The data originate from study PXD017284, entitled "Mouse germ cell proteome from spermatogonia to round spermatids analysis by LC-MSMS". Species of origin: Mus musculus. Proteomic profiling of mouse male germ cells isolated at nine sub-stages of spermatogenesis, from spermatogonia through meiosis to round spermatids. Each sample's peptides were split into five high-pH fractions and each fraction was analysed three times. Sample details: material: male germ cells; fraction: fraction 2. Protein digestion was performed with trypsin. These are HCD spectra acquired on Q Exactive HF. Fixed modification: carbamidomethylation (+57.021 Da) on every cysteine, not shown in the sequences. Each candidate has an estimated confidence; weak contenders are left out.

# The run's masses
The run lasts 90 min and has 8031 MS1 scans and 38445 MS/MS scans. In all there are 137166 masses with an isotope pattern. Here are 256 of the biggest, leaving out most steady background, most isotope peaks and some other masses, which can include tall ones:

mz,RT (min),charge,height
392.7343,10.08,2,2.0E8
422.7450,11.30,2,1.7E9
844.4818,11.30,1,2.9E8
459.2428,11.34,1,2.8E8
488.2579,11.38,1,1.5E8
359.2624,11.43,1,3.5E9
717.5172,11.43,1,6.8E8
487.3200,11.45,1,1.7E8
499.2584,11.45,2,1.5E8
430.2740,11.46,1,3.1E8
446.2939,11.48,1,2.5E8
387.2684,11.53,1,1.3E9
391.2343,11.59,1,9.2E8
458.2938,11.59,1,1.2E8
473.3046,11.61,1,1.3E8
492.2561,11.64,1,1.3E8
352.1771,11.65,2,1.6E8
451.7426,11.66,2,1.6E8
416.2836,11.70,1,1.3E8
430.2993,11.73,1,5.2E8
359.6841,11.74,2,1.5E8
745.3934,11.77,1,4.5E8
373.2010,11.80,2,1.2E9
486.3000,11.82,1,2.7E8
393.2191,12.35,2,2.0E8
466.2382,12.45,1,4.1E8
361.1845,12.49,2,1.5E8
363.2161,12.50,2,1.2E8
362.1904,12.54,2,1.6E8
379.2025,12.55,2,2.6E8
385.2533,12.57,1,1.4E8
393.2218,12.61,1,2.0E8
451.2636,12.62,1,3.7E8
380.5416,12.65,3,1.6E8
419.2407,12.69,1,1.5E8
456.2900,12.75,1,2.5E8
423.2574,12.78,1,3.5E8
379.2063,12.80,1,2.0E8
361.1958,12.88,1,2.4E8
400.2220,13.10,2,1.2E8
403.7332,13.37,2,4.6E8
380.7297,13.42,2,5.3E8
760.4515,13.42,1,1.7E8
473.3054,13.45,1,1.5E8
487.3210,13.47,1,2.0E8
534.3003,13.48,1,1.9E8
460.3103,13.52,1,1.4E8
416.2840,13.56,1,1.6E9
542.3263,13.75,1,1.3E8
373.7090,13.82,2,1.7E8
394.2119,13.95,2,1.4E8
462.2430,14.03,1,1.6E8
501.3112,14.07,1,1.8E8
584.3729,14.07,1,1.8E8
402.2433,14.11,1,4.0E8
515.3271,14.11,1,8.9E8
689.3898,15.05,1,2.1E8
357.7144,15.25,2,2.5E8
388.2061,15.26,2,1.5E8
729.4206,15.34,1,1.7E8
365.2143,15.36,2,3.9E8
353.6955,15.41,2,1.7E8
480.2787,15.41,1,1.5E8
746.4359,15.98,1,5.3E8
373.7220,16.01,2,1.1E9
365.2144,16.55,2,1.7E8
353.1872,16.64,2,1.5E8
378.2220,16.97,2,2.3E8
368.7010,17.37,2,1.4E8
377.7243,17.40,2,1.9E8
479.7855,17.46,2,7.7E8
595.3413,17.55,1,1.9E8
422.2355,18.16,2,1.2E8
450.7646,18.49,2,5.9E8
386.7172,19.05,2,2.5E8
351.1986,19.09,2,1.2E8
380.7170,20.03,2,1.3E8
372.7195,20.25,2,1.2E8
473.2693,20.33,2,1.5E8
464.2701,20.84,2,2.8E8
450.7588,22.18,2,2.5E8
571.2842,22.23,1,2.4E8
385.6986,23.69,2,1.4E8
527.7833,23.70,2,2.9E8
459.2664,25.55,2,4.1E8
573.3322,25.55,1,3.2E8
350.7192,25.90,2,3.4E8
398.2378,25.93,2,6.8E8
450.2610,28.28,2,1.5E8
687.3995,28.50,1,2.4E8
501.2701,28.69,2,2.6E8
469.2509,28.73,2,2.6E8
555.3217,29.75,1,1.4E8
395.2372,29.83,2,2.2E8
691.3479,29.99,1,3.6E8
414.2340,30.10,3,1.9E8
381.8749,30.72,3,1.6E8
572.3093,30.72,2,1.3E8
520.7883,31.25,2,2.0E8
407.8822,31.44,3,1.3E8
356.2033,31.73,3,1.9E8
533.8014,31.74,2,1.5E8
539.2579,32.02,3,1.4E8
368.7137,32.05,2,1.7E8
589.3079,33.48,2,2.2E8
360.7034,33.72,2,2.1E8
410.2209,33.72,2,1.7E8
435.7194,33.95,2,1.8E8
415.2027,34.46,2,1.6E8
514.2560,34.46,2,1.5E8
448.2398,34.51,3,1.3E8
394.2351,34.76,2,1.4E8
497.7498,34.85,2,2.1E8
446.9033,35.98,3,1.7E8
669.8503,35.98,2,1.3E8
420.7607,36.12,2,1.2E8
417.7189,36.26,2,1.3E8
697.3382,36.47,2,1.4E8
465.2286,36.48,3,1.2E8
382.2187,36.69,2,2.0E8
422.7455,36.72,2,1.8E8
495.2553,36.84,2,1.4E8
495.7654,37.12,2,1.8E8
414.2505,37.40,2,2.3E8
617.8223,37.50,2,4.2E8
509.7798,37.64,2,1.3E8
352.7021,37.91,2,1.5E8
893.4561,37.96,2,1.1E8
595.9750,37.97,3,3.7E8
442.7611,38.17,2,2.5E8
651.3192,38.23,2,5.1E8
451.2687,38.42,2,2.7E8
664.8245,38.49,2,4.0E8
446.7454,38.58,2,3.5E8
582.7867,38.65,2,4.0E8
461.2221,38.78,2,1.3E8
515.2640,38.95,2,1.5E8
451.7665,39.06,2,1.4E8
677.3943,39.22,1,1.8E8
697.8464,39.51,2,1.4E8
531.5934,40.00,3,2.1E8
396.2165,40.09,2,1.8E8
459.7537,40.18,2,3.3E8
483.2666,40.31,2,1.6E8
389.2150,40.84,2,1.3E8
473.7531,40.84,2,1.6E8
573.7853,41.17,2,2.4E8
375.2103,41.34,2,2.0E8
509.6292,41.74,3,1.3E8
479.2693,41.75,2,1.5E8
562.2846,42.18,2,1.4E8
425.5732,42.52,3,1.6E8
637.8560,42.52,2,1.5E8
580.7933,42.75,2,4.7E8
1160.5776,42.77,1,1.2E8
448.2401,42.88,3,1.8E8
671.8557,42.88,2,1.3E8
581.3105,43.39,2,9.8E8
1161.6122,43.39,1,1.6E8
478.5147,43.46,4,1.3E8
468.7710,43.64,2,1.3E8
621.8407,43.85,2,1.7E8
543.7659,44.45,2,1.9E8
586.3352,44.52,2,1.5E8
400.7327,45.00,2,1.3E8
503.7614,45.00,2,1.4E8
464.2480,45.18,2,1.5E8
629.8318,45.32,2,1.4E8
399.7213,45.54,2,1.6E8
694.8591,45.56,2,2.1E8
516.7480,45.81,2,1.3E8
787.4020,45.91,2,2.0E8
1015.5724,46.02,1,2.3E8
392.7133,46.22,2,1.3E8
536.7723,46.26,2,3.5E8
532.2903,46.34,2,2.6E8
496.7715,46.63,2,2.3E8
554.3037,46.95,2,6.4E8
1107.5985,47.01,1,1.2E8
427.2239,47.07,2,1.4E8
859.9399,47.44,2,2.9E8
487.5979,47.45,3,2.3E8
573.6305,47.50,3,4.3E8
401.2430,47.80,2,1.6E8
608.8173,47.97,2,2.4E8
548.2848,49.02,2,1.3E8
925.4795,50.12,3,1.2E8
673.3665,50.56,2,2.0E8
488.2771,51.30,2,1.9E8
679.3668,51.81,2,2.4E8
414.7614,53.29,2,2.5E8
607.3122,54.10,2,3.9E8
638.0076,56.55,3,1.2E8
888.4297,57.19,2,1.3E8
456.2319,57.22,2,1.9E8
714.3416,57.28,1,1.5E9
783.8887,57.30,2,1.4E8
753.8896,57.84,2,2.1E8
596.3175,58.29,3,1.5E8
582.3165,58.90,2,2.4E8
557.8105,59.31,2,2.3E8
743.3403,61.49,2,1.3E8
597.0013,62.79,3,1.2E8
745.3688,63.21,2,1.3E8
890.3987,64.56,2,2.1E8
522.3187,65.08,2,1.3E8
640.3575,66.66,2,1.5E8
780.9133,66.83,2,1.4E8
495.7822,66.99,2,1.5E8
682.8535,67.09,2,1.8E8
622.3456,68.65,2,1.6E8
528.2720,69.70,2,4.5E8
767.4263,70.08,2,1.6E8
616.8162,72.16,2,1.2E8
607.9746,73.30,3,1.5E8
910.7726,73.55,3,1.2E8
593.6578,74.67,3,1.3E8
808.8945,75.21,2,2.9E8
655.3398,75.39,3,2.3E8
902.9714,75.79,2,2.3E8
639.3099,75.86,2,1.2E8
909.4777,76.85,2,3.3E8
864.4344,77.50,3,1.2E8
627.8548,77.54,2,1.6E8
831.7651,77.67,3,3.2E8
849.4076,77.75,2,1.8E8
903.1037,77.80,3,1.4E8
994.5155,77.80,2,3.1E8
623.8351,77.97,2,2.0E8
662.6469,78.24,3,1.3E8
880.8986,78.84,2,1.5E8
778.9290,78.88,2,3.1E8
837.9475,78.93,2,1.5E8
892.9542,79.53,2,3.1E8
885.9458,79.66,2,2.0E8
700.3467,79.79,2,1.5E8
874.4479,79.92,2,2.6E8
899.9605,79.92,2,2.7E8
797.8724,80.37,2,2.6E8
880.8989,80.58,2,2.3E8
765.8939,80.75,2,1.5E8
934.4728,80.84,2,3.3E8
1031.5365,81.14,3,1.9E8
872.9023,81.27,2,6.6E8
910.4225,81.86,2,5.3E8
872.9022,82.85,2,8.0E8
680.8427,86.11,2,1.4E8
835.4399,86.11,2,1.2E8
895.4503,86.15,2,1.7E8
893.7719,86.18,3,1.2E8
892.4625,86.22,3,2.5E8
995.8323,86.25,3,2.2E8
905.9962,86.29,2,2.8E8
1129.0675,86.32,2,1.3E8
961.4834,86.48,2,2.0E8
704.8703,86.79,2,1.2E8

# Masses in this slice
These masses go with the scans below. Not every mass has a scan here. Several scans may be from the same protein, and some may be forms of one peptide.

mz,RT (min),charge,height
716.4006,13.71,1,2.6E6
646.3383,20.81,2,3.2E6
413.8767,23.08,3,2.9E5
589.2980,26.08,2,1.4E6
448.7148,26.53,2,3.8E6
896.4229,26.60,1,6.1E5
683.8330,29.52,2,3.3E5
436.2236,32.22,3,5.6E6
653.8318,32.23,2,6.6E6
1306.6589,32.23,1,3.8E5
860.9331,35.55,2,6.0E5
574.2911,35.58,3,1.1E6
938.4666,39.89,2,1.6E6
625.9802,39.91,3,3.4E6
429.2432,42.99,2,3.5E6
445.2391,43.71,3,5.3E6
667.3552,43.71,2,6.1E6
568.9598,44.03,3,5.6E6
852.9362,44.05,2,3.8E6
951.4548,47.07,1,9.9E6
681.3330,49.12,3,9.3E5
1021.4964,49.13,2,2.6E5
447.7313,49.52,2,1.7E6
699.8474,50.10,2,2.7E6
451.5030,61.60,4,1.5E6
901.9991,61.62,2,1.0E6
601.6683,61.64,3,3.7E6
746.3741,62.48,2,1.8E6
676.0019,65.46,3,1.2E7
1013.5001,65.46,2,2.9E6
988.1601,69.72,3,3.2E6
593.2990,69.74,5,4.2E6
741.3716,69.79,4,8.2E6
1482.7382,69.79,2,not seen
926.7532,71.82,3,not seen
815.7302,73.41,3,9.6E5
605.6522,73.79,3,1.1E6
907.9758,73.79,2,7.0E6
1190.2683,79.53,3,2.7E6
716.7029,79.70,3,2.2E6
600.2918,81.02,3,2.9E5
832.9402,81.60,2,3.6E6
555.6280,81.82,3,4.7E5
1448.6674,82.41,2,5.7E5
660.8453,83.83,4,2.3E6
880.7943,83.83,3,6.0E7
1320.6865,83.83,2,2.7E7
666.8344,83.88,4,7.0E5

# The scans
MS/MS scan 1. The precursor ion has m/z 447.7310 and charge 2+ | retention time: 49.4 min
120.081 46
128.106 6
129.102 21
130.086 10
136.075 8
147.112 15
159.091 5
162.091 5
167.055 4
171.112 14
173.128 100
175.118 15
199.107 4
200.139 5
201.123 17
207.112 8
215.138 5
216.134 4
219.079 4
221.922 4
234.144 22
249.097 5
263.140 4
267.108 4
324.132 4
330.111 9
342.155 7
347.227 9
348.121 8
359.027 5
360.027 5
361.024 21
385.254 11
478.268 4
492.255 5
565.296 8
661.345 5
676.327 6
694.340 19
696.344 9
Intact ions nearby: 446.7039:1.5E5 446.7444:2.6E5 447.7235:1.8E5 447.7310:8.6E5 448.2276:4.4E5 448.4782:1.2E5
Peptide call: SLESMLSK (confidence 99%)
Source protein: Protein TASOR (Tasor, Q69ZR9)
Peaks accounted for: 129.102 [y1-H2O] | 130.086 [y1-NH3] | 147.112 [y1] | 173.128 [a2] | 201.123 [b2] | 216.134 [y2-H2O] | 219.079 [int. SM] | 234.144 [y2] | 330.111 [int. ESM-H2O] | 347.227 [y3] | 348.121 [int. ESM] | 478.268 [y4] | 565.296 [y5] | 676.327 [y6-H2O] | 694.340 [y6]

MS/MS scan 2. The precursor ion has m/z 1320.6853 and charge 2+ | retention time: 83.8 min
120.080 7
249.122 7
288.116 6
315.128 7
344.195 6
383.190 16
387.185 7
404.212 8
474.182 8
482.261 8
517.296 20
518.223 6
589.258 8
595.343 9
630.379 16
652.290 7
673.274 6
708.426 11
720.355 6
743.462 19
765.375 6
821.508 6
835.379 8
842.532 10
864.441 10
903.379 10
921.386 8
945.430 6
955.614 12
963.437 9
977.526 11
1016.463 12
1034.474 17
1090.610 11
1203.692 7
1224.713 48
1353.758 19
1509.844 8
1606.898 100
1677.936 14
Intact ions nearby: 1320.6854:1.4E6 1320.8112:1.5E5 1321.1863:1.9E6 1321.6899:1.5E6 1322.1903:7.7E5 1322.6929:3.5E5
Peptide call: ITFTGEADQAPGVEPGDIVLLLQEK (confidence 99%)
Source protein: DnaJ homolog subfamily A member 2 (Dnaja2, Q9QYJ0)
Peaks accounted for: 120.080 [F immonium] | 249.122 [int. TF] | 288.116 [int. TGE] | 315.128 [int. ADQ] | 344.195 [b3-H2O] | 383.190 [int. PGVE] | 387.185 [y3-NH3] | 404.212 [y3] | 482.261 [int. PGDIV] | 517.296 [y4] | 595.343 [int. PGDIVL] | 630.379 [y5] | 720.355 [b7] | 743.462 [y6] | 835.379 [b8] | 842.532 [y7] | 945.430 [b9-H2O] | 955.614 [y8] | 963.437 [b9] | 1016.463 [b10-H2O] | 1034.474 [b10] | 1224.713 [y11] | 1353.758 [y12] | 1509.844 [y14] | 1606.898 [y15] | 1677.936 [y16]

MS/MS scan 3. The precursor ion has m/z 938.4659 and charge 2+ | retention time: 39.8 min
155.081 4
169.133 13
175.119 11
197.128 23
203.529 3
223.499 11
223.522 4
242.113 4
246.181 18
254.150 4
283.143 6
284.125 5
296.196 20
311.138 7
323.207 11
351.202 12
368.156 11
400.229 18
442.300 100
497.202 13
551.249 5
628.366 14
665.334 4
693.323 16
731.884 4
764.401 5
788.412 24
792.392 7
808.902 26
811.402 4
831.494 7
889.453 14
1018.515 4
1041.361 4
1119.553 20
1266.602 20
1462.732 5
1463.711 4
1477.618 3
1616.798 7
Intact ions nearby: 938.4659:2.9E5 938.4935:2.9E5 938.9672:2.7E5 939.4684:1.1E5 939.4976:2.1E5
Peptide call: GTTPGPVFTETPGPHPQR (confidence 99%)
Source protein: Receptor-interacting serine/threonine-protein kinase 3 (Ripk3, Q9QZL0)
Peaks accounted for: 175.119 [y1] | 242.113 [b3-H2O] | 254.150 [int. GPV] | 351.202 [int. PGPV] | 400.229 [y3] | 731.884 [y13++] | 788.412 [y7] | 808.902 [y15++] | 889.453 [y8] | 1018.515 [y9] | 1119.553 [y10] | 1266.602 [y11] | 1462.732 [y13] | 1616.798 [y15]

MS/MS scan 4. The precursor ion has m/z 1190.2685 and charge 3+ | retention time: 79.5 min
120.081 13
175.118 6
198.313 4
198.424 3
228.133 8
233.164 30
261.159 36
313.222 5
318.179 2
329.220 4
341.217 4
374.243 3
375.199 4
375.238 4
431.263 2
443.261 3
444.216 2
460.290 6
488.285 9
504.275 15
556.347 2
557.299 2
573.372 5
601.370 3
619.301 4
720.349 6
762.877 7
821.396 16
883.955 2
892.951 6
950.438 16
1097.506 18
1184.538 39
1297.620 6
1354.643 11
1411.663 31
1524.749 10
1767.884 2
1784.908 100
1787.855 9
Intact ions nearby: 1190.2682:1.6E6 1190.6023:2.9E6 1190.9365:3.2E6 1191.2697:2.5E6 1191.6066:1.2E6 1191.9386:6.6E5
Peptide call: LGALSGAGALGLASYGAHGAQFPDAYGKELFDKANK as its M+3 isotope (confidence 45%); else something else (confidence 55%)
Source protein: Transmembrane protein 256 (Tmem256, Q5F285), if the peptide is right
Peaks accounted for: 120.081 [F immonium] | 261.159 [y2] | 443.261 [y4-NH3] | 460.290 [y4] | 557.299 [y5-H2O]

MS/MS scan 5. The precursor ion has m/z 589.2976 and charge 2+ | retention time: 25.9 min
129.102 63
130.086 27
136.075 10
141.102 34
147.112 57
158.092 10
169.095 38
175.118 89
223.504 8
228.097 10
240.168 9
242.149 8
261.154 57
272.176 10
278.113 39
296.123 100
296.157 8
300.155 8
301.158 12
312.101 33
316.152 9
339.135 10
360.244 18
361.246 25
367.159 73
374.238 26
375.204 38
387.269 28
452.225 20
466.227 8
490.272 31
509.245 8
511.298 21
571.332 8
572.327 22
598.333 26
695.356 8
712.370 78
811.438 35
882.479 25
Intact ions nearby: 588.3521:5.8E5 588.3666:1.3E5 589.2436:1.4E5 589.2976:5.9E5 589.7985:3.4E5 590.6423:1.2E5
Peptide call: [Gln->pyro-Glu]-QSPAVNSHIGGK (confidence 99%)
Source protein: Integrator complex subunit 6 (Ints6, Q6PCM2)
Peaks accounted for: 129.102 [y1-H2O] | 130.086 [y1-NH3] | 141.102 [int. PA-CO] | 147.112 [y1] | 169.095 [int. PA] | 261.154 [y3] | 278.113 [b3-H2O] | 296.123 [b3] | 367.159 [b4] | 374.238 [y4] | 452.225 [int. NSHI] | 466.227 [b5] | 490.272 [y10++] | 511.298 [y5] | 598.333 [y6] | 712.370 [y7] | 811.438 [y8] | 882.479 [y9]

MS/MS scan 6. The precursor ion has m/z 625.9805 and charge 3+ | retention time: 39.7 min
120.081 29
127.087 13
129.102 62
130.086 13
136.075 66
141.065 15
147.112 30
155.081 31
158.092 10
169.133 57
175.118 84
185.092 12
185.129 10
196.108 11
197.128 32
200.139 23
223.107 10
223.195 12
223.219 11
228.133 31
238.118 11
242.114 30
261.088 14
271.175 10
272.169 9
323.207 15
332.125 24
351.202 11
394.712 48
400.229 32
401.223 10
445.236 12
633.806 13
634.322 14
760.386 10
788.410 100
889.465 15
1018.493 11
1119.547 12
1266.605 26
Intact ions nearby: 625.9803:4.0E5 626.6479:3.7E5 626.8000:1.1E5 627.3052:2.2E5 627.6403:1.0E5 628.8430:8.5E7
The same neutral mass as scan 3, in a different charge state and at about the same time. Recurring here: that scan's y1, y3, y7, y8, y9, y10 and y11.
Peptide call: GTTPGPVFTETPGPHPQR (confidence 90%)
Source protein: Receptor-interacting serine/threonine-protein kinase 3 (Ripk3, Q9QZL0)
Peaks accounted for: 120.081 [F immonium] | 127.087 [int. PG-CO] | 141.065 [b2-H2O] | 155.081 [int. PG] | 158.092 [y1-NH3] | 169.133 [int. PV-CO] | 175.118 [y1] | 197.128 [int. PV] | 242.114 [b3-H2O] | 351.202 [int. PGPV] | 394.712 [y7++] | 400.229 [y3] | 445.236 [y8++] | 633.806 [y11++] | 760.386 [y14++] | 788.410 [y7] | 889.465 [y8] | 1018.493 [y9] | 1119.547 [y10] | 1266.605 [y11]

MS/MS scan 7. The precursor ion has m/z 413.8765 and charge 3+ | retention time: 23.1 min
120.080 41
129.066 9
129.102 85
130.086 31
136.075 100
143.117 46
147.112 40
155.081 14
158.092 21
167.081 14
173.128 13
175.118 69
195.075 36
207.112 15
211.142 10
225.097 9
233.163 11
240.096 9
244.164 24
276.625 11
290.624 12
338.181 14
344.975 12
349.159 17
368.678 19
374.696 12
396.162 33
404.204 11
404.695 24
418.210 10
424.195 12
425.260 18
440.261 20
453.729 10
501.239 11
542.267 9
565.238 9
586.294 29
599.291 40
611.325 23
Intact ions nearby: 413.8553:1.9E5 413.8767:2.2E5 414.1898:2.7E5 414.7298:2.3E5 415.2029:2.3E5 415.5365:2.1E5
Peptide call: GLYASHADLHR (confidence 99%)
Source protein: Ectonucleoside triphosphate diphosphohydrolase 4 (Entpd4, Q9DBT4)
Peaks accounted for: 136.075 [Y immonium] | 143.117 [a2] | 158.092 [y1-NH3] | 175.118 [y1] | 374.696 [y6++] | 418.210 [y7++] | 425.260 [y3] | 453.729 [y8++] | 611.325 [y5]

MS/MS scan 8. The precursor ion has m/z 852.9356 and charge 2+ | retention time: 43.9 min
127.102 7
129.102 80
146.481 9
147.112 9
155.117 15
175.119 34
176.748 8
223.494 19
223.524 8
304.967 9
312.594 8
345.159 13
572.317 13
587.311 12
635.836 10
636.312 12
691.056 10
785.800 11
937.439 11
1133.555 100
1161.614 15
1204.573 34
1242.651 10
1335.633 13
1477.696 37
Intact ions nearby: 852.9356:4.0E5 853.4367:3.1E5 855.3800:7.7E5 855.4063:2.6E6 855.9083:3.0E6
Peptide call: KVAAMAPVTAEGFQER (confidence 90%)
Source protein: Cytoplasmic 60S subunit biogenesis factor ZNF622 (Znf622, Q91VY9)
Peaks accounted for: 175.119 [y1] | 345.159 [int. AAMA] | 572.317 [b6] | 636.312 [y5] | 937.439 [y8] | 1133.555 [y10] | 1204.573 [y11] | 1335.633 [y12] | 1477.696 [y14]

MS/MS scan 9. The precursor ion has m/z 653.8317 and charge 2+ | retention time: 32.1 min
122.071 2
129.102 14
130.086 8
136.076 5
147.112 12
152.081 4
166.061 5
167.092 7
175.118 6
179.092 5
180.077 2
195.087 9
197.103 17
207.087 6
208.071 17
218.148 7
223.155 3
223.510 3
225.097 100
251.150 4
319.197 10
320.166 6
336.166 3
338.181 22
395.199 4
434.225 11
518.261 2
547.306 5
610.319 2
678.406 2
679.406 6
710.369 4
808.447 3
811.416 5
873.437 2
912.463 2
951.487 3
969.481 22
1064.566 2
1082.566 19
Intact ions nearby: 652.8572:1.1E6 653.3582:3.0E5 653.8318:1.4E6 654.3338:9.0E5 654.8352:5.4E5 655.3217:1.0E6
Peptide call: SHLGTTYLDTAK (confidence 99%)
Source protein: Integrator complex subunit 6 (Ints6, Q6PCM2)
Peaks accounted for: 129.102 [y1-H2O] | 130.086 [y1-NH3] | 136.076 [Y immonium] | 147.112 [y1] | 197.103 [a2] | 207.087 [b2-H2O] | 218.148 [y2] | 223.155 [int. HL-CO] | 225.097 [b2] | 251.150 [int. HL] | 319.197 [y3] | 320.166 [b3-H2O] | 338.181 [b3] | 395.199 [b4] | 434.225 [y4] | 547.306 [y5] | 610.319 [y11++] | 710.369 [y6] | 811.416 [y7] | 873.437 [b8] | 912.463 [y8] | 951.487 [y9-H2O] | 969.481 [y9] | 1064.566 [y10-H2O] | 1082.566 [y10]

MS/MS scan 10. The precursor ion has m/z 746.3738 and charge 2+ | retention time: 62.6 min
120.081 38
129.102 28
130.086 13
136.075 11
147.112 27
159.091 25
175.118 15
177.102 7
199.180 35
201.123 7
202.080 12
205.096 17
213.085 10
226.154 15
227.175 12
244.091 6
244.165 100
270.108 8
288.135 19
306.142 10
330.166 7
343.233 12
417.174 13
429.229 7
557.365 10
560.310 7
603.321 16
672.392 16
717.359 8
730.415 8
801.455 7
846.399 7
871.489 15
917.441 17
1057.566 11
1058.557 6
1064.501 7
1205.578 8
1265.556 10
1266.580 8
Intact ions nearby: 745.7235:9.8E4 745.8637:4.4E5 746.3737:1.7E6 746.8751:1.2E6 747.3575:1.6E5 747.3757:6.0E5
Peptide call: ILSNFAENPDMLK (confidence 99%)
Source protein: Armadillo repeat-containing X-linked protein 2 (Armcx2, Q6A058)
Peaks accounted for: 120.081 [F immonium] | 129.102 [y1-H2O] | 130.086 [y1-NH3] | 147.112 [y1] | 199.180 [a2] | 227.175 [b2] | 603.321 [y5] | 717.359 [y6] | 846.399 [y7] | 917.441 [y8] | 1064.501 [y9]

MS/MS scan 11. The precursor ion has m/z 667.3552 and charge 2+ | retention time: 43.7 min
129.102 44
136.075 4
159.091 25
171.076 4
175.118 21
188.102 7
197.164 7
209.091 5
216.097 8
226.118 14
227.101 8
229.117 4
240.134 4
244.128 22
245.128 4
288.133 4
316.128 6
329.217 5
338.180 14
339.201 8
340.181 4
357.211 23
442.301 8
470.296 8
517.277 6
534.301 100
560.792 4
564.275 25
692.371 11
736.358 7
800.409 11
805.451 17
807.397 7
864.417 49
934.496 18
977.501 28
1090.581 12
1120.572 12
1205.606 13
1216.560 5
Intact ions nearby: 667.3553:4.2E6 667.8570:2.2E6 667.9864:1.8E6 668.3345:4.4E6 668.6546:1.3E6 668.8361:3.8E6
Peptide call: KDILGASDPYVR (confidence 99%)
Source protein: E3 ubiquitin-protein ligase NEDD4 (Nedd4, P46935)
Peaks accounted for: 136.075 [Y immonium] | 175.118 [y1] | 226.118 [b2-H2O] | 227.101 [b2-NH3] | 229.117 [int. DI] | 244.128 [b2] | 329.217 [a3] | 339.201 [b3-H2O] | 357.211 [b3] | 442.301 [a4] | 470.296 [b4] | 517.277 [y4-NH3] | 534.301 [y4] | 736.358 [y6] | 800.409 [b8] | 807.397 [y7] | 864.417 [y8] | 977.501 [y9] | 1090.581 [y10] | 1205.606 [y11]
Apparently also in the isolation window: NTWELKPEYR, charge 2, m/z 668.33; its peaks: 216.097 [b2] | 338.180 [y2] | 564.275 [y4] | 692.371 [y5] | 805.451 [y6] | 934.496 [y7] | 1120.572 [y8]

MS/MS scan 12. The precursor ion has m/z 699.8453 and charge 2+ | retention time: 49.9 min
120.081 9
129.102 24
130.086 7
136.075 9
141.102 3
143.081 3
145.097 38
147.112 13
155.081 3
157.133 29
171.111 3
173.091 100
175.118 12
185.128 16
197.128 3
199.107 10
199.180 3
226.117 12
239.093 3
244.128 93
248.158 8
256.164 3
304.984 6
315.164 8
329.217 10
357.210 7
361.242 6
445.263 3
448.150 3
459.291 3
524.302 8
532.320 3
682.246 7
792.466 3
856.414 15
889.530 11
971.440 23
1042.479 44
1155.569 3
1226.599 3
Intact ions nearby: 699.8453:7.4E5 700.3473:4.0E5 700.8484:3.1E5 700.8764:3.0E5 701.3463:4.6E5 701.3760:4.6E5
Peptide call: TAAIAN[Deamidated]SMNYLTK (confidence 98%)
Source protein: UDP-glucose:glycoprotein glucosyltransferase 1 (Uggt1, Q6P5E4)
Peaks accounted for: 129.102 [y1-H2O] | 130.086 [y1-NH3] | 136.075 [Y immonium] | 143.081 [int. AA] | 145.097 [a2] | 147.112 [y1] | 155.081 [b2-H2O] | 157.133 [int. AI-CO] | 173.091 [b2] | 185.128 [int. AI] | 226.117 [b3-H2O] | 244.128 [b3] | 248.158 [y2] | 256.164 [int. AAI] | 329.217 [a4] | 357.210 [b4] | 361.242 [y3] | 448.150 [int. N[Deamidated]SMN] | 524.302 [y4] | 856.414 [y7] | 971.440 [y8] | 1042.479 [y9] | 1155.569 [y10] | 1226.599 [y11]

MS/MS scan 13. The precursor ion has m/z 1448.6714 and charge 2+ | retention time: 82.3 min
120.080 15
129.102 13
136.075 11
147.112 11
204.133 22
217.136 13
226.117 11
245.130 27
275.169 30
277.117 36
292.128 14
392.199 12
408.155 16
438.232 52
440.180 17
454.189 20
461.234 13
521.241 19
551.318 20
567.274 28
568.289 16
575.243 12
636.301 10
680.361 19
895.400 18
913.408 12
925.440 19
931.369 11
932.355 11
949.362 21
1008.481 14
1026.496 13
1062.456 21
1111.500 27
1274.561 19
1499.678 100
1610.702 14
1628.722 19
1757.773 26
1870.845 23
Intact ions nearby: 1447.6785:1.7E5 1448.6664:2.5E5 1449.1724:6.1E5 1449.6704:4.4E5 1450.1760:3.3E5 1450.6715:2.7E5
Peptide call: LMFEYQTLLEEPQYGENMEIYAGK (confidence 99%)
Source protein: BRISC and BRCA1-A complex member 2 (Babam2, Q8K3W0)
Peaks accounted for: 120.080 [F immonium] | 129.102 [y1-H2O] | 136.075 [Y immonium] | 147.112 [y1] | 204.133 [y2] | 217.136 [a2] | 226.117 [int. PQ] | 245.130 [b2] | 275.169 [y3] | 277.117 [int. FE] | 292.128 [int. YQ] | 392.199 [b3] | 408.155 [int. MFE] | 438.232 [y4] | 440.180 [int. FEY] | 521.241 [b4] | 551.318 [y5] | 575.243 [int. PQYGE] | 680.361 [y6] | 895.400 [b7-H2O] | 913.408 [b7] | 925.440 [y8] | 1008.481 [b8-H2O] | 1026.496 [b8] | 1111.500 [y10] | 1274.561 [y11] | 1499.678 [y13] | 1610.702 [y14-H2O] | 1628.722 [y14] | 1757.773 [y15] | 1870.845 [y16]

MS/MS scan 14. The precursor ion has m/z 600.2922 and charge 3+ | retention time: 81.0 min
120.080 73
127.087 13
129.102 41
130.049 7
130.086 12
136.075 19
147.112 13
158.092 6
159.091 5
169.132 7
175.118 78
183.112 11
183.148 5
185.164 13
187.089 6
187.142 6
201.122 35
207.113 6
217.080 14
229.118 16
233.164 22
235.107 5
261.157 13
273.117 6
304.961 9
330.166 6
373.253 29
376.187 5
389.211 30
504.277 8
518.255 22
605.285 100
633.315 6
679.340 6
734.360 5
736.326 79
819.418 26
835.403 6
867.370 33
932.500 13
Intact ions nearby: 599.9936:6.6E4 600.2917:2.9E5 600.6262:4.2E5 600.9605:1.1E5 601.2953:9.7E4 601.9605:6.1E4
Peptide call: VKDFLTDLMMSEVDR (confidence 98%)
Source protein: Disabled homolog 2-interacting protein (Dab2ip, Q3UHC7)
Peaks accounted for: 120.080 [F immonium] | 158.092 [y1-NH3] | 175.118 [y1] | 201.122 [int. DL-CO] | 217.080 [int. TD] | 229.118 [int. DL] | 233.164 [int. FL-CO] | 261.157 [int. FL] | 273.117 [y2-NH3] | 330.166 [int. LTD] | 376.187 [int. DFL] | 389.211 [y3] | 504.277 [int. KDFL] | 518.255 [y4] | 605.285 [y5] | 736.326 [y6] | 819.418 [b7] | 867.370 [y7] | 932.500 [b8]

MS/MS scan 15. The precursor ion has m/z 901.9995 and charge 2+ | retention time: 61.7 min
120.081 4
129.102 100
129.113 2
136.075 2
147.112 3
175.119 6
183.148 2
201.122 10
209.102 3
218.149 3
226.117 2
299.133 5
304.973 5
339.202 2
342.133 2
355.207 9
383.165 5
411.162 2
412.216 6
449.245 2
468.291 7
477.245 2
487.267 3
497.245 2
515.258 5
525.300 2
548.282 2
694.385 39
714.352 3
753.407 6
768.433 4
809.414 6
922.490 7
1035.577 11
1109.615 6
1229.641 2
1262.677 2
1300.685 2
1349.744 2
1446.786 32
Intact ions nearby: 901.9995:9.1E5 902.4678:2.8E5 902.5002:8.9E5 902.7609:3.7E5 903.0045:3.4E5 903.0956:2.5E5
Peptide call: DLKPSNILLDPELHAK (confidence 99%)
Source protein: Receptor-interacting serine/threonine-protein kinase 3 (Ripk3, Q9QZL0)
Peaks accounted for: 129.102 [y1-H2O] | 147.112 [y1] | 201.122 [a2] | 209.102 [int. HA] | 218.149 [y2] | 299.133 [int. PSN] | 339.202 [b3-H2O] | 355.207 [y3] | 412.216 [int. PSNI] | 468.291 [y4] | 477.245 [int. PELH] | 525.300 [int. PSNIL] | 548.282 [int. PELHA] | 694.385 [y6] | 809.414 [y7] | 922.490 [y8] | 1035.577 [y9] | 1109.615 [b10] | 1349.744 [y12] | 1446.786 [y13]

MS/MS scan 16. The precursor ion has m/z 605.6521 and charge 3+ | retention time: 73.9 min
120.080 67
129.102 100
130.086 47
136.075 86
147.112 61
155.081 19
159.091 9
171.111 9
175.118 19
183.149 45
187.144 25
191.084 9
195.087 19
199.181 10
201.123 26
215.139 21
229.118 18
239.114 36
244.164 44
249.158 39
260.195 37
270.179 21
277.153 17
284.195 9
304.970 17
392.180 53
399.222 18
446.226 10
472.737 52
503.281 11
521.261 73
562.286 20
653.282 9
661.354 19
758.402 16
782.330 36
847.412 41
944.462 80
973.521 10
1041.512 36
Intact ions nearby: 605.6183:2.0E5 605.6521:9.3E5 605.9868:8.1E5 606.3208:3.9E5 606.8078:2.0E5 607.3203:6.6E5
Peptide call: LYDILGVPPGASENELK (confidence 99%)
Source protein: DnaJ homolog subfamily A member 2 (Dnaja2, Q9QYJ0)
Peaks accounted for: 129.102 [y1-H2O] | 130.086 [y1-NH3] | 136.075 [Y immonium] | 147.112 [y1] | 155.081 [int. PG] | 171.111 [int. LG] | 201.123 [int. DI-CO] | 229.118 [int. DI] | 249.158 [a2] | 260.195 [y2] | 270.179 [int. LGV] | 277.153 [b2] | 284.195 [int. ILG] | 392.180 [b3] | 399.222 [int. DILG] | 472.737 [y9++] | 503.281 [y4] | 521.261 [y10++] | 562.286 [y11-NH3++] | 847.412 [y8] | 944.462 [y9] | 1041.512 [y10]

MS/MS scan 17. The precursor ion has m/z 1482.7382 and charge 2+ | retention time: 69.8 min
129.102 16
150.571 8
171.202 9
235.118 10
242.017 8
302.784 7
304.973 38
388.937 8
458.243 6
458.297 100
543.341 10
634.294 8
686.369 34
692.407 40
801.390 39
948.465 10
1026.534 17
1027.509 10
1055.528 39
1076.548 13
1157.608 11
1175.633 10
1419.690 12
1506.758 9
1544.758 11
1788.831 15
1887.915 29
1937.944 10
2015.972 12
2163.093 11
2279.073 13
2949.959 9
Peptide call: KVETIDDFKVEDFQ[Deamidated]IEGYNPHPTIK as its M+1 isotope (confidence 80%); else KVETIDDFKVEDFQIEGYN[Deamidated]PHPTIK as its M+1 isotope (confidence 5%)
Source protein: Thymidylate synthase (Tyms, P07607)
Fragments explained for the leading candidate: 129.102 [y1-H2O] | 235.118 [int. PH] | 458.297 [y4] | 686.369 [b6] | 692.407 [y6] | 801.390 [b7] | 948.465 [b8] | 1026.534 [y9] | 1076.548 [b9] | 1157.608 [b10-H2O] | 1175.633 [b10] | 1419.690 [b12] | 1544.758 [y13] | 1788.831 [y15] | 1887.915 [y16] | 1937.944 [b16] | 2015.972 [y17] | 2163.093 [y18]

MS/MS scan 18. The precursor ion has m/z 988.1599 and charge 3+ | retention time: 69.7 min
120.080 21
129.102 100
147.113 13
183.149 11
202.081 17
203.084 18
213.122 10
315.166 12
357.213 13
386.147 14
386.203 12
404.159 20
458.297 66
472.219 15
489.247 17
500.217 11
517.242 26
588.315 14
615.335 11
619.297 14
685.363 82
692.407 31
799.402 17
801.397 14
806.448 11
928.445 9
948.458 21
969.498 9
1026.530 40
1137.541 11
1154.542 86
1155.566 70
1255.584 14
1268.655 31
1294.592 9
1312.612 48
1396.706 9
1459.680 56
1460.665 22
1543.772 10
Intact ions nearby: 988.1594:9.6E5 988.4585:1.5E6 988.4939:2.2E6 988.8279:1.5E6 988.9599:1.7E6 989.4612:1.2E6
Peptide call: KVETIDDFKVEDFQIEGYNPHPTIK (confidence 99%)
Source protein: Thymidylate synthase (Tyms, P07607)
Peaks accounted for: 120.080 [F immonium] | 129.102 [y1-H2O] | 147.113 [y1] | 357.213 [b3] | 458.297 [y4] | 588.315 [b10++] | 692.407 [y6] | 801.397 [b7] | 806.448 [y7] | 948.458 [b8] | 969.498 [y8] | 1026.530 [y9] | 1137.541 [y10-H2O] | 1155.566 [y10] | 1268.655 [y11] | 1396.706 [y12] | 1543.772 [y13]
Apparently also in the isolation window: MASNIFGTPEENPPSWAK, charge 2, m/z 988.46; its peaks: 203.084 [b2] | 404.159 [b4] | 517.242 [b5] | 685.363 [y6] | 799.402 [y7] | 928.445 [y8] | 1154.542 [y10] | 1255.584 [y11] | 1312.612 [y12] | 1459.680 [y13]

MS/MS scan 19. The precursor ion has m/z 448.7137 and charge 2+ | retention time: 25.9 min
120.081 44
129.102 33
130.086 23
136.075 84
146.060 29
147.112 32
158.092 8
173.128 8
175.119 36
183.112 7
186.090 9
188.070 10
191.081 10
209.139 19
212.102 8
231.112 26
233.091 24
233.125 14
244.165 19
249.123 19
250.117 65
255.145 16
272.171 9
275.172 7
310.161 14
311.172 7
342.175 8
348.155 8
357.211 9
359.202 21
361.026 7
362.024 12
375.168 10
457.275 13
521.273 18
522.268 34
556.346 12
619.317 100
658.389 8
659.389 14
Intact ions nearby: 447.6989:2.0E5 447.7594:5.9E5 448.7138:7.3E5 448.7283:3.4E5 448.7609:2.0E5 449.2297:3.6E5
Peptide call: NYPYSPR (confidence 99%)
Source protein: BRISC and BRCA1-A complex member 2 (Babam2, Q8K3W0)
Peaks accounted for: 136.075 [Y immonium] | 158.092 [y1-NH3] | 175.119 [y1] | 250.117 [a2] | 255.145 [y2-NH3] | 272.171 [y2] | 310.161 [y5++] | 342.175 [y3-NH3] | 348.155 [int. PYS] | 359.202 [y3] | 375.168 [b3] | 522.268 [y4] | 619.317 [y5]

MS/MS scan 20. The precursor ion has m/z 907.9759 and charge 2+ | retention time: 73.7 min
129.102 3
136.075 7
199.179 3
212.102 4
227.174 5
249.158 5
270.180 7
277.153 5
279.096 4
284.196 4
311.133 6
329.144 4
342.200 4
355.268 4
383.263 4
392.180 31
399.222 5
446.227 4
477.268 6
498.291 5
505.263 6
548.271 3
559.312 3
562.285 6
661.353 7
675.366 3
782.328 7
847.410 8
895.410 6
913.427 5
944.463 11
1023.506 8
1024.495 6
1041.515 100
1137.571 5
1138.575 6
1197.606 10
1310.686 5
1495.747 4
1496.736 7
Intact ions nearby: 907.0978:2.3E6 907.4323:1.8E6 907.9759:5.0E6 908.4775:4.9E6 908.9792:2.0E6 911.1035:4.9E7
The same neutral mass as scan 16, at another charge and at about the same time. Shared peaks include that scan's b2, b3, y8, y9 and y10.
Peptide call: LYDILGVPPGASENELK (confidence 99%)
Source protein: DnaJ homolog subfamily A member 2 (Dnaja2, Q9QYJ0)
Peaks accounted for: 129.102 [y1-H2O] | 136.075 [Y immonium] | 199.179 [int. IL-CO] | 227.174 [int. IL] | 249.158 [a2] | 270.180 [int. LGV] | 277.153 [b2] | 279.096 [int. YD] | 284.196 [int. ILG] | 342.200 [int. DIL] | 383.263 [int. ILGV] | 392.180 [b3] | 399.222 [int. DILG] | 477.268 [a4] | 505.263 [b4] | 562.285 [y11-NH3++] | 675.366 [b6] | 847.410 [y8] | 944.463 [y9] | 1023.506 [y10-H2O] | 1024.495 [y10-NH3] | 1041.515 [y10] | 1197.606 [y12] | 1310.686 [y13]

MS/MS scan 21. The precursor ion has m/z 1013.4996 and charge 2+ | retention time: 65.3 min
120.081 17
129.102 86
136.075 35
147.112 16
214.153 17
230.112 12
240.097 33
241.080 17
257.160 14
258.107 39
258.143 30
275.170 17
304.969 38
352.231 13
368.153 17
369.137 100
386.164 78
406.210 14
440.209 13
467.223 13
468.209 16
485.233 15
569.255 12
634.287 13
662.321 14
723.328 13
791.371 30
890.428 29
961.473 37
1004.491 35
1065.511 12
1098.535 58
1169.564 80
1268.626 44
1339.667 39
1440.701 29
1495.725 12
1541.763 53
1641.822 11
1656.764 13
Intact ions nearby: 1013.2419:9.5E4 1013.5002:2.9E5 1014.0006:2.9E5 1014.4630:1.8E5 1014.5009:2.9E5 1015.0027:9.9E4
Peptide call: QEQVTTAVAHAVEQQMQK (confidence 99%)
Source protein: Calcium homeostasis endoplasmic reticulum protein (Cherp, Q8CGZ0)
Peaks accounted for: 129.102 [y1-H2O] | 147.112 [y1] | 230.112 [a2] | 240.097 [b2-H2O] | 241.080 [b2-NH3] | 257.160 [y2-H2O] | 258.107 [b2] | 258.143 [y2-NH3] | 275.170 [y2] | 368.153 [b3-H2O] | 369.137 [b3-NH3] | 386.164 [b3] | 406.210 [y3] | 467.223 [b4-H2O] | 468.209 [b4-NH3] | 485.233 [b4] | 569.255 [b5-NH3] | 662.321 [y5] | 791.371 [y6] | 890.428 [y7] | 961.473 [y8] | 1004.491 [p-H2O++] | 1065.511 [b10] | 1098.535 [y9] | 1169.564 [y10] | 1268.626 [y11] | 1339.667 [y12] | 1440.701 [y13] | 1541.763 [y14]

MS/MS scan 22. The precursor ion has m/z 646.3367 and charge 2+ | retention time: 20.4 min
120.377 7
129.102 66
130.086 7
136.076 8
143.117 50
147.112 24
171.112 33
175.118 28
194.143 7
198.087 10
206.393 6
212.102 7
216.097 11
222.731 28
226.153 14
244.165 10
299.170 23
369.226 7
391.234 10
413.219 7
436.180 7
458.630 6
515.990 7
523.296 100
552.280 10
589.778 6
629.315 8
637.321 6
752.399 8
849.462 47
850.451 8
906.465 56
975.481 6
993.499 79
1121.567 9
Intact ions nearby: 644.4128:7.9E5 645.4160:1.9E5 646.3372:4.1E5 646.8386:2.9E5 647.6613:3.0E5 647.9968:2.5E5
Peptide call: AVQSGPTQPGPPR (confidence 99%)
Source protein: PHD finger protein 23 (Phf23, Q8BSN5)
Peaks accounted for: 143.117 [a2] | 171.112 [b2] | 175.118 [y1] | 198.087 [int. QS-H2O] | 216.097 [int. QS] | 299.170 [b3] | 369.226 [y3] | 523.296 [y5] | 552.280 [y11-H2O++] | 752.399 [y7] | 849.462 [y8] | 906.465 [y9] | 975.481 [y10-H2O] | 993.499 [y10] | 1121.567 [y11]

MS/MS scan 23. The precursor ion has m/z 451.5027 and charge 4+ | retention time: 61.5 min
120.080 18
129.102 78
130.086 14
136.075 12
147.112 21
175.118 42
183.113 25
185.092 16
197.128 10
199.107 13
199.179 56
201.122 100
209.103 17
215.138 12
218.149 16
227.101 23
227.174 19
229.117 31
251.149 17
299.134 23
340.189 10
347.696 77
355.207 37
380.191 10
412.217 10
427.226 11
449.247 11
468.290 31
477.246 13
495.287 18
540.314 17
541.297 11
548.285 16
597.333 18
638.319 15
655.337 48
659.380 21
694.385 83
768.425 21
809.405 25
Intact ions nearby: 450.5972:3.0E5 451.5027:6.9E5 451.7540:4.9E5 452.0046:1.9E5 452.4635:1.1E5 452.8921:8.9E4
Same neutral mass as scan 15, at another charge and at about the same time. The peaks in common include that scan's y1, y2, y3, y4, y6 and y7.
Peptide call: DLKPSNILLDPELHAK (confidence 99%)
Source protein: Receptor-interacting serine/threonine-protein kinase 3 (Ripk3, Q9QZL0)
Peaks accounted for: 129.102 [y1-H2O] | 130.086 [y1-NH3] | 147.112 [y1] | 185.092 [int. PS] | 199.107 [int. PE-CO] | 199.179 [int. IL-CO] | 201.122 [a2] | 209.103 [int. HA] | 218.149 [y2] | 227.101 [int. PE] | 227.174 [int. IL] | 229.117 [b2] | 251.149 [int. LH] | 299.134 [int. PSN] | 340.189 [b3-NH3] | 347.696 [y6++] | 355.207 [y3] | 380.191 [int. ELH] | 412.217 [int. PSNI] | 427.226 [int. KPSN] | 468.290 [y4] | 477.246 [int. PELH] | 541.297 [b5] | 597.333 [y5] | 655.337 [b6] | 694.385 [y6] | 768.425 [b7] | 809.405 [y7]

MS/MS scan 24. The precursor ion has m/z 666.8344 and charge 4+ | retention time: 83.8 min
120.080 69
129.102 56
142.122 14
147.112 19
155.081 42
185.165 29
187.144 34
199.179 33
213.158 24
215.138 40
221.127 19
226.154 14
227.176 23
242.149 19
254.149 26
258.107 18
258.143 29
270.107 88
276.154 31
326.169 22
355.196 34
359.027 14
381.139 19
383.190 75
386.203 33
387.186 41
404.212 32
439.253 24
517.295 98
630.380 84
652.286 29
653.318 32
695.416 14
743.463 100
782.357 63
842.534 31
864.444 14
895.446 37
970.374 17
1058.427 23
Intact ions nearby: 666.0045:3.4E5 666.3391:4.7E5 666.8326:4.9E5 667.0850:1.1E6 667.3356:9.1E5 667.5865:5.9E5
Peptide call: ITFTGEADQAPGVEPGDIVLLLQEK, carrying an aluminium ion in place of three protons (+23.958 Da) at an undetermined site (confidence 40%); else something else (confidence 60%)
Source protein: DnaJ homolog subfamily A member 2 (Dnaja2, Q9QYJ0), if the peptide is right
Peaks accounted for: 120.080 [F immonium] | 129.102 [y1-H2O] | 147.112 [y1] | 155.081 [int. PG] | 185.165 [int. IV-CO] | 187.144 [a2] | 199.179 [int. LL-CO] | 213.158 [int. IV] | 215.138 [b2] | 227.176 [int. LL] | 242.149 [int. LQ] | 254.149 [int. PGV] | 258.107 [int. QE] | 258.143 [y2-H2O] | 270.107 [int. PGD] | 276.154 [y2] | 326.169 [int. VEP] | 383.190 [int. PGVE] | 386.203 [y3-H2O] | 387.186 [y3-NH3] | 404.212 [y3] | 517.295 [y4] | 630.380 [y5] | 743.463 [y6] | 842.534 [y7] | 970.374 [b9-NH3] | 1058.427 [b10]

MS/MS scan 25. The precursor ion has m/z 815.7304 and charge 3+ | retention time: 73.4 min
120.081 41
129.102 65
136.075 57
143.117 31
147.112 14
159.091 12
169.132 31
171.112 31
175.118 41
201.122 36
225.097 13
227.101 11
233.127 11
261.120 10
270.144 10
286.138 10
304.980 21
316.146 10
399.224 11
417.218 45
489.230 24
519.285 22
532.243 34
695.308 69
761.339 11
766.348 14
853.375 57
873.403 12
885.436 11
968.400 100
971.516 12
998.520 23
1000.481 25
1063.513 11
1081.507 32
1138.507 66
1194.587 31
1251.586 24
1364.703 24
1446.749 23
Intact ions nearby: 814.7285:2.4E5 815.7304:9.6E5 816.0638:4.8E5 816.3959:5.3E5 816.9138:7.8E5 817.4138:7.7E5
Peptide call: KYPYVEVN[Deamidated]SILGIDSAYDQNR (confidence 85%); else something else (confidence 15%)
Source protein: UDP-glucose:glycoprotein glucosyltransferase 1 (Uggt1, Q6P5E4)
Peaks accounted for: 136.075 [Y immonium] | 143.117 [int. LG-CO] | 171.112 [int. LG] | 175.118 [y1] | 201.122 [int. SI] | 233.127 [int. YP-CO] | 261.120 [int. YP] | 286.138 [int. GID] | 316.146 [int. N[Deamidated]SI] | 399.224 [int. LGID] | 417.218 [y3] | 489.230 [b8-NH3++] | 532.243 [y4] | 695.308 [y5] | 766.348 [y6] | 853.375 [y7] | 968.400 [y8] | 1063.513 [b9-H2O] | 1081.507 [b9] | 1138.507 [y10] | 1194.587 [b10] | 1251.586 [y11] | 1364.703 [b12]

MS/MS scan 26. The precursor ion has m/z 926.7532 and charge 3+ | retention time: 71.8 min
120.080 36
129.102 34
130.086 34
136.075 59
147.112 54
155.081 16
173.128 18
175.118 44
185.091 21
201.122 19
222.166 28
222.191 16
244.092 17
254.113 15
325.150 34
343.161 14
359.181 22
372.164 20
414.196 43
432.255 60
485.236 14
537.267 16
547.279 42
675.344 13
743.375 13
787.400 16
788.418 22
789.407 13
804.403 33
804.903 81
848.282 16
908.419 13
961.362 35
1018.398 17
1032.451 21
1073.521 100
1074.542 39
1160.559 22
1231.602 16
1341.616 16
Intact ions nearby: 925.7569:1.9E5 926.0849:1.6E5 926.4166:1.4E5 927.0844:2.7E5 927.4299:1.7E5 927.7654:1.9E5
Peptide call: not identified

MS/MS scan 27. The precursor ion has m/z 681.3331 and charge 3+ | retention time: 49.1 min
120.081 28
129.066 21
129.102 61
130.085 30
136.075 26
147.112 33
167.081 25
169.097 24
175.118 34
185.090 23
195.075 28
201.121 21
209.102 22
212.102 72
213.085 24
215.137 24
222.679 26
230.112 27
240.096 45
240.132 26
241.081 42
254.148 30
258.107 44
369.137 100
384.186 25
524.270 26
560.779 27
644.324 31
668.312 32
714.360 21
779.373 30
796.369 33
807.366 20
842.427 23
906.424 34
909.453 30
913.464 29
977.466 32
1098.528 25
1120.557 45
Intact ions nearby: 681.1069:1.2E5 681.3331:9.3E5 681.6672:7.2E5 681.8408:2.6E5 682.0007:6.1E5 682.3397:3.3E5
Against scan 21, the neutral mass is about 15.99 Da heavier. Shared peaks include scan 21's b2 and y1. Shifted by that mass: that scan's y6 to 807.366, y7 to 906.424, y8 to 977.466.
Peptide call: QEQVTTAVAHAVEQQM[Oxidation]QK (confidence 90%)
Source protein: Calcium homeostasis endoplasmic reticulum protein (Cherp, Q8CGZ0)
Peaks accounted for: 129.102 [y1-H2O] | 130.085 [y1-NH3] | 147.112 [y1] | 230.112 [a2] | 240.096 [b2-H2O] | 241.081 [b2-NH3] | 258.107 [b2] | 369.137 [b3-NH3] | 524.270 [b10-H2O++] | 779.373 [y14++] | 807.366 [y6] | 842.427 [y7-CH4SO] | 906.424 [y7] | 913.464 [y8-CH4SO] | 977.466 [y8]
Apparently also in the isolation window: LEPNLQAQMYR, charge 2, m/z 681.84; its peaks: 175.118 [y1] | 668.312 [y5] | 796.369 [y6] | 909.453 [y7] | 1120.557 [y9]

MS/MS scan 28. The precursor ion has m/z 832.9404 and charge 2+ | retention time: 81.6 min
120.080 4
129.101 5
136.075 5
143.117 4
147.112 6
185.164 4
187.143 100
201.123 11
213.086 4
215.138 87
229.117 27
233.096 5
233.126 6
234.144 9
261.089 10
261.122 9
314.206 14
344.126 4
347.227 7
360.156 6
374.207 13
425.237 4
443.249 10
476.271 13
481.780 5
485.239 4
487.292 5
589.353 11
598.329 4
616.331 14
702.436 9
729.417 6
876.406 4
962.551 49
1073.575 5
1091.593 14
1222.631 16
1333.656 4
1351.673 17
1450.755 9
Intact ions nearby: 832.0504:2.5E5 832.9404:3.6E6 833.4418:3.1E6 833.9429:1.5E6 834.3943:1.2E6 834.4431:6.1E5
Peptide call: TLVEMEPYLLELSK (confidence 99%)
Source protein: Diphthine--ammonia ligase (Dph6, Q9CQ28)
Peaks accounted for: 129.101 [y1-H2O] | 136.075 [Y immonium] | 147.112 [y1] | 187.143 [a2] | 201.123 [int. LS] | 215.138 [b2] | 229.117 [int. VE] | 233.096 [int. EM-CO] | 233.126 [int. PY-CO] | 234.144 [y2] | 261.089 [int. EM] | 261.122 [int. PY] | 314.206 [b3] | 347.227 [y3] | 360.156 [int. VEM] | 374.207 [int. PYL] | 425.237 [b4-H2O] | 443.249 [b4] | 476.271 [y4] | 481.780 [y8++] | 487.292 [int. PYLL] | 589.353 [y5] | 616.331 [int. PYLLE] | 702.436 [y6] | 729.417 [int. PYLLEL] | 962.551 [y8] | 1073.575 [y9-H2O] | 1091.593 [y9] | 1222.631 [y10] | 1333.656 [y11-H2O] | 1351.673 [y11] | 1450.755 [y12]

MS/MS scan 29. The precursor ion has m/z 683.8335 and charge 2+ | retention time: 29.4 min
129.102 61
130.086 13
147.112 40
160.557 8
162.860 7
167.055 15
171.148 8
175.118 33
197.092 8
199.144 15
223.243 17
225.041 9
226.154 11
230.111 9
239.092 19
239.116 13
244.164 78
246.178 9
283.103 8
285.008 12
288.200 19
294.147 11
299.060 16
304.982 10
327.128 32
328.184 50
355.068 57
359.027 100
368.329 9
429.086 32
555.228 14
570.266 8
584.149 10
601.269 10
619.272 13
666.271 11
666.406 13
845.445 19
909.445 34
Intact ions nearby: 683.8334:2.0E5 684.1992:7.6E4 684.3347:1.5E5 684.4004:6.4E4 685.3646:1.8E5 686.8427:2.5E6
Peptide call: QTDIPNKFEM[Oxidation]K (confidence 99%)
Source protein: E3 ubiquitin-protein ligase NEDD4 (Nedd4, P46935)
Peaks accounted for: 129.102 [y1-H2O] | 130.086 [y1-NH3] | 147.112 [y1] | 230.111 [b2] | 294.147 [y2] | 327.128 [b3-H2O] | 845.445 [y7-CH4SO] | 909.445 [y7]

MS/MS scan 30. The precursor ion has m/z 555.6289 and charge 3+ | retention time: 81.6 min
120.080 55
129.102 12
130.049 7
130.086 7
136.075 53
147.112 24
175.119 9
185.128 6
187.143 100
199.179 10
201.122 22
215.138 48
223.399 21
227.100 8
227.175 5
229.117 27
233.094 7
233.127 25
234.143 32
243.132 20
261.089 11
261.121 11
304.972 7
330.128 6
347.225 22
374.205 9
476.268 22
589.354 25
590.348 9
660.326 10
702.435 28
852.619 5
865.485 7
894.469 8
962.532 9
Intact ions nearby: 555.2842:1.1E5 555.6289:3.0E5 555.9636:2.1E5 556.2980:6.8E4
Same neutral mass as scan 28, at another charge and at about the same time. The peaks in common include scan 28's b2, y1, y2, y3, y4, y5 and y6.
Peptide call: TLVEMEPYLLELSK (confidence 99%)
Source protein: Diphthine--ammonia ligase (Dph6, Q9CQ28)
Peaks accounted for: 129.102 [y1-H2O] | 130.086 [y1-NH3] | 136.075 [Y immonium] | 147.112 [y1] | 187.143 [a2] | 199.179 [int. LL-CO] | 201.122 [int. LS] | 215.138 [b2] | 227.100 [int. EP] | 227.175 [int. LL] | 229.117 [int. VE] | 233.094 [int. EM-CO] | 233.127 [int. PY-CO] | 234.143 [y2] | 243.132 [int. LE] | 261.089 [int. EM] | 261.121 [int. PY] | 347.225 [y3] | 374.205 [int. PYL] | 476.268 [y4] | 589.354 [y5] | 702.435 [y6]

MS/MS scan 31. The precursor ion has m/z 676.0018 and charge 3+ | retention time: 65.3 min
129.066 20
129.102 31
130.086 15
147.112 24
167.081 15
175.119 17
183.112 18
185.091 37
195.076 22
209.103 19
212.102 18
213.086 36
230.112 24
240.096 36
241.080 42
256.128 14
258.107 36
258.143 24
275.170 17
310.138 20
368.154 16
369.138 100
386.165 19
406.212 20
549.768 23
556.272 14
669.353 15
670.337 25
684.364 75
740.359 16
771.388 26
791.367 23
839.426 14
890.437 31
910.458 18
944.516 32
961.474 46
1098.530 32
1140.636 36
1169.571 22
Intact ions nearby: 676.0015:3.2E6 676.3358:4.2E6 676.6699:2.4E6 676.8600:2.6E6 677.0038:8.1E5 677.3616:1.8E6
Same neutral mass as scan 21, in a different charge state and at about the same time. Shared peaks include scan 21's y1, y2, y3, y6, y7, y8, y9 and y10.
Peptide call: QEQVTTAVAHAVEQQMQK (confidence 99%)
Source protein: Calcium homeostasis endoplasmic reticulum protein (Cherp, Q8CGZ0)
Peaks accounted for: 129.102 [y1-H2O] | 130.086 [y1-NH3] | 147.112 [y1] | 209.103 [int. AH] | 230.112 [a2] | 240.096 [b2-H2O] | 241.080 [b2-NH3] | 258.107 [b2] | 258.143 [y2-NH3] | 275.170 [y2] | 368.154 [b3-H2O] | 369.138 [b3-NH3] | 386.165 [b3] | 406.212 [y3] | 549.768 [y9++] | 670.337 [y12++] | 740.359 [b7-H2O] | 771.388 [y14++] | 791.367 [y6] | 839.426 [b8-H2O] | 890.437 [y7] | 910.458 [b9-H2O] | 961.474 [y8] | 1098.530 [y9] | 1169.571 [y10]

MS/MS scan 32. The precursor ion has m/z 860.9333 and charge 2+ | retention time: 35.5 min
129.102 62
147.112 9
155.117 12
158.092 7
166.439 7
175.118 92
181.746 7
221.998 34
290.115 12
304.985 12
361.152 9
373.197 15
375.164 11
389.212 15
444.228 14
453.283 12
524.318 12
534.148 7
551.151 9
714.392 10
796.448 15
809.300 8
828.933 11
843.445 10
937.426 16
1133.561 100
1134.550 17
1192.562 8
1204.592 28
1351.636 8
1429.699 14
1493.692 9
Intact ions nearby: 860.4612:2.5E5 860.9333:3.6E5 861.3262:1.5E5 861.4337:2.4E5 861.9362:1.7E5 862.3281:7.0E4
Relative to scan 8, this peptide measures about 16.00 Da heavier. Recurring here: that scan's y1, y8, y10 and y11. Shifted by that mass: that scan's y12 to 1351.636, y14 to 1493.692.
Peptide call: KVAAM[Oxidation]APVTAEGFQER (confidence 90%)
Source protein: Cytoplasmic 60S subunit biogenesis factor ZNF622 (Znf622, Q91VY9)
Peaks accounted for: 158.092 [y1-NH3] | 175.118 [y1] | 290.115 [int. AAM[Oxidation]] | 361.152 [int. AAM[Oxidation]A] | 453.283 [b5-CH4SO] | 524.318 [b6-CH4SO] | 828.933 [p-CH4SO++] | 937.426 [y8] | 1133.561 [y10] | 1204.592 [y11] | 1351.636 [y12] | 1429.699 [y14-CH4SO] | 1493.692 [y14]

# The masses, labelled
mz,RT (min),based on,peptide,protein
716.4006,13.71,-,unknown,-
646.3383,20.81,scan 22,AVQSGPTQPGPPR,Phf23
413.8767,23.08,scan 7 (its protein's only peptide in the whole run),GLYASHADLHR,Entpd4 (rests on one peptide)
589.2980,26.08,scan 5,[Gln->pyro-Glu]-QSPAVNSHIGGK,Ints6
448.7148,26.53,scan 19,NYPYSPR,Babam2
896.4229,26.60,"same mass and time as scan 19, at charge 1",NYPYSPR,Babam2
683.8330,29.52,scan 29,QTDIPNKFEM[Oxidation]K,Nedd4
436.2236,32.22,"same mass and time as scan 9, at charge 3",SHLGTTYLDTAK,Ints6
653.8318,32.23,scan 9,SHLGTTYLDTAK,Ints6
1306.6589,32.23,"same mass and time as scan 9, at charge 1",SHLGTTYLDTAK,Ints6
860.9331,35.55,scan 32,KVAAM[Oxidation]APVTAEGFQER,Znf622
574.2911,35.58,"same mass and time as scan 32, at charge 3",KVAAM[Oxidation]APVTAEGFQER,Znf622
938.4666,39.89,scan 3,GTTPGPVFTETPGPHPQR,Ripk3
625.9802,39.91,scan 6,GTTPGPVFTETPGPHPQR,Ripk3
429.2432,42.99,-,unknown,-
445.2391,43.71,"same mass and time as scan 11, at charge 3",KDILGASDPYVR,Nedd4
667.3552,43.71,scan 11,KDILGASDPYVR,Nedd4
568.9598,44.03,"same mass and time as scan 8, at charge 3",KVAAMAPVTAEGFQER,Znf622
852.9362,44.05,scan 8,KVAAMAPVTAEGFQER,Znf622
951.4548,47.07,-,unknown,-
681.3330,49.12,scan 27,QEQVTTAVAHAVEQQM[Oxidation]QK,Cherp
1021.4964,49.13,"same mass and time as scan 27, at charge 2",QEQVTTAVAHAVEQQM[Oxidation]QK,Cherp
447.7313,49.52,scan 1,SLESMLSK,Tasor
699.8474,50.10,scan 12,TAAIAN[Deamidated]SMNYLTK,Uggt1
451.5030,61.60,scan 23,DLKPSNILLDPELHAK,Ripk3
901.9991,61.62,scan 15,DLKPSNILLDPELHAK,Ripk3
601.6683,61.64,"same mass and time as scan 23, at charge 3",DLKPSNILLDPELHAK,Ripk3
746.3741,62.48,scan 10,ILSNFAENPDMLK,Armcx2
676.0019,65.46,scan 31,QEQVTTAVAHAVEQQMQK,Cherp
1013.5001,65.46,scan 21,QEQVTTAVAHAVEQQMQK,Cherp
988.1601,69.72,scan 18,KVETIDDFKVEDFQIEGYNPHPTIK,Tyms
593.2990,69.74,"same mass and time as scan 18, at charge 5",KVETIDDFKVEDFQIEGYNPHPTIK,Tyms
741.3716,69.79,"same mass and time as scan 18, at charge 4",KVETIDDFKVEDFQIEGYNPHPTIK,Tyms
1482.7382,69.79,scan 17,KVETIDDFKVEDFQ[Deamidated]IEGYNPHPTIK as its M+1 isotope (uncertain),Tyms
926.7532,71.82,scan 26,unknown,-
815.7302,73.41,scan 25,KYPYVEVN[Deamidated]SILGIDSAYDQNR,Uggt1
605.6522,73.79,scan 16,LYDILGVPPGASENELK,Dnaja2
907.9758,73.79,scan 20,LYDILGVPPGASENELK,Dnaja2
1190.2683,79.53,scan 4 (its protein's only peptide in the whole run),LGALSGAGALGLASYGAHGAQFPDAYGKELFDKANK as its M+3 isotope (only a guess),"Tmem256, if the peptide is right (rests on one peptide)"
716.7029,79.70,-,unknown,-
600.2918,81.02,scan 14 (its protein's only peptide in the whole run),VKDFLTDLMMSEVDR,Dab2ip (rests on one peptide)
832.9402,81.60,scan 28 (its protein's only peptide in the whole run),TLVEMEPYLLELSK,Dph6 (rests on one peptide)
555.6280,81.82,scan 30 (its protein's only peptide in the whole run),TLVEMEPYLLELSK,Dph6 (rests on one peptide)
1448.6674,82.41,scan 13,LMFEYQTLLEEPQYGENMEIYAGK,Babam2
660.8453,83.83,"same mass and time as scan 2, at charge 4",ITFTGEADQAPGVEPGDIVLLLQEK,Dnaja2
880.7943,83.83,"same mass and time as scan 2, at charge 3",ITFTGEADQAPGVEPGDIVLLLQEK,Dnaja2
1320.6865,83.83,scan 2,ITFTGEADQAPGVEPGDIVLLLQEK,Dnaja2
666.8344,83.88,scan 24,"ITFTGEADQAPGVEPGDIVLLLQEK plus an aluminium ion in place of three protons (+23.958 Da), site not determined (only a guess)","Dnaja2, if the peptide is right"

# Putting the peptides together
- Scans 2, 16 and 20: 2 peptides of DnaJ homolog subfamily A member 2 (Dnaja2, Q9QYJ0). These scans cover residues 9-25 and 231-255 of its 412 residues. Scan 24 may belong here too.
- Scans 3, 6, 15 and 23: 2 peptides of Receptor-interacting serine/threonine-protein kinase 3 (Ripk3, Q9QZL0). These scans cover residues 143-158 and 397-414 of its 486 residues.
- Scans 5 and 9: 2 peptides of Integrator complex subunit 6 (Ints6, Q6PCM2). These scans cover residues 18-29 and 668-679 of its 883 residues.
- Scans 11 and 29: 2 peptides of E3 ubiquitin-protein ligase NEDD4 (Nedd4, P46935). These scans cover residues 93-104 and 523-533 of its 887 residues.
- Scans 12 and 25: 2 peptides of UDP-glucose:glycoprotein glucosyltransferase 1 (Uggt1, Q6P5E4). These scans cover residues 596-616 and 732-744 of its 1551 residues.
- Scans 13 and 19: 2 peptides of BRISC and BRCA1-A complex member 2 (Babam2, Q8K3W0). These scans cover residues 138-161 and 346-352 of its 383 residues.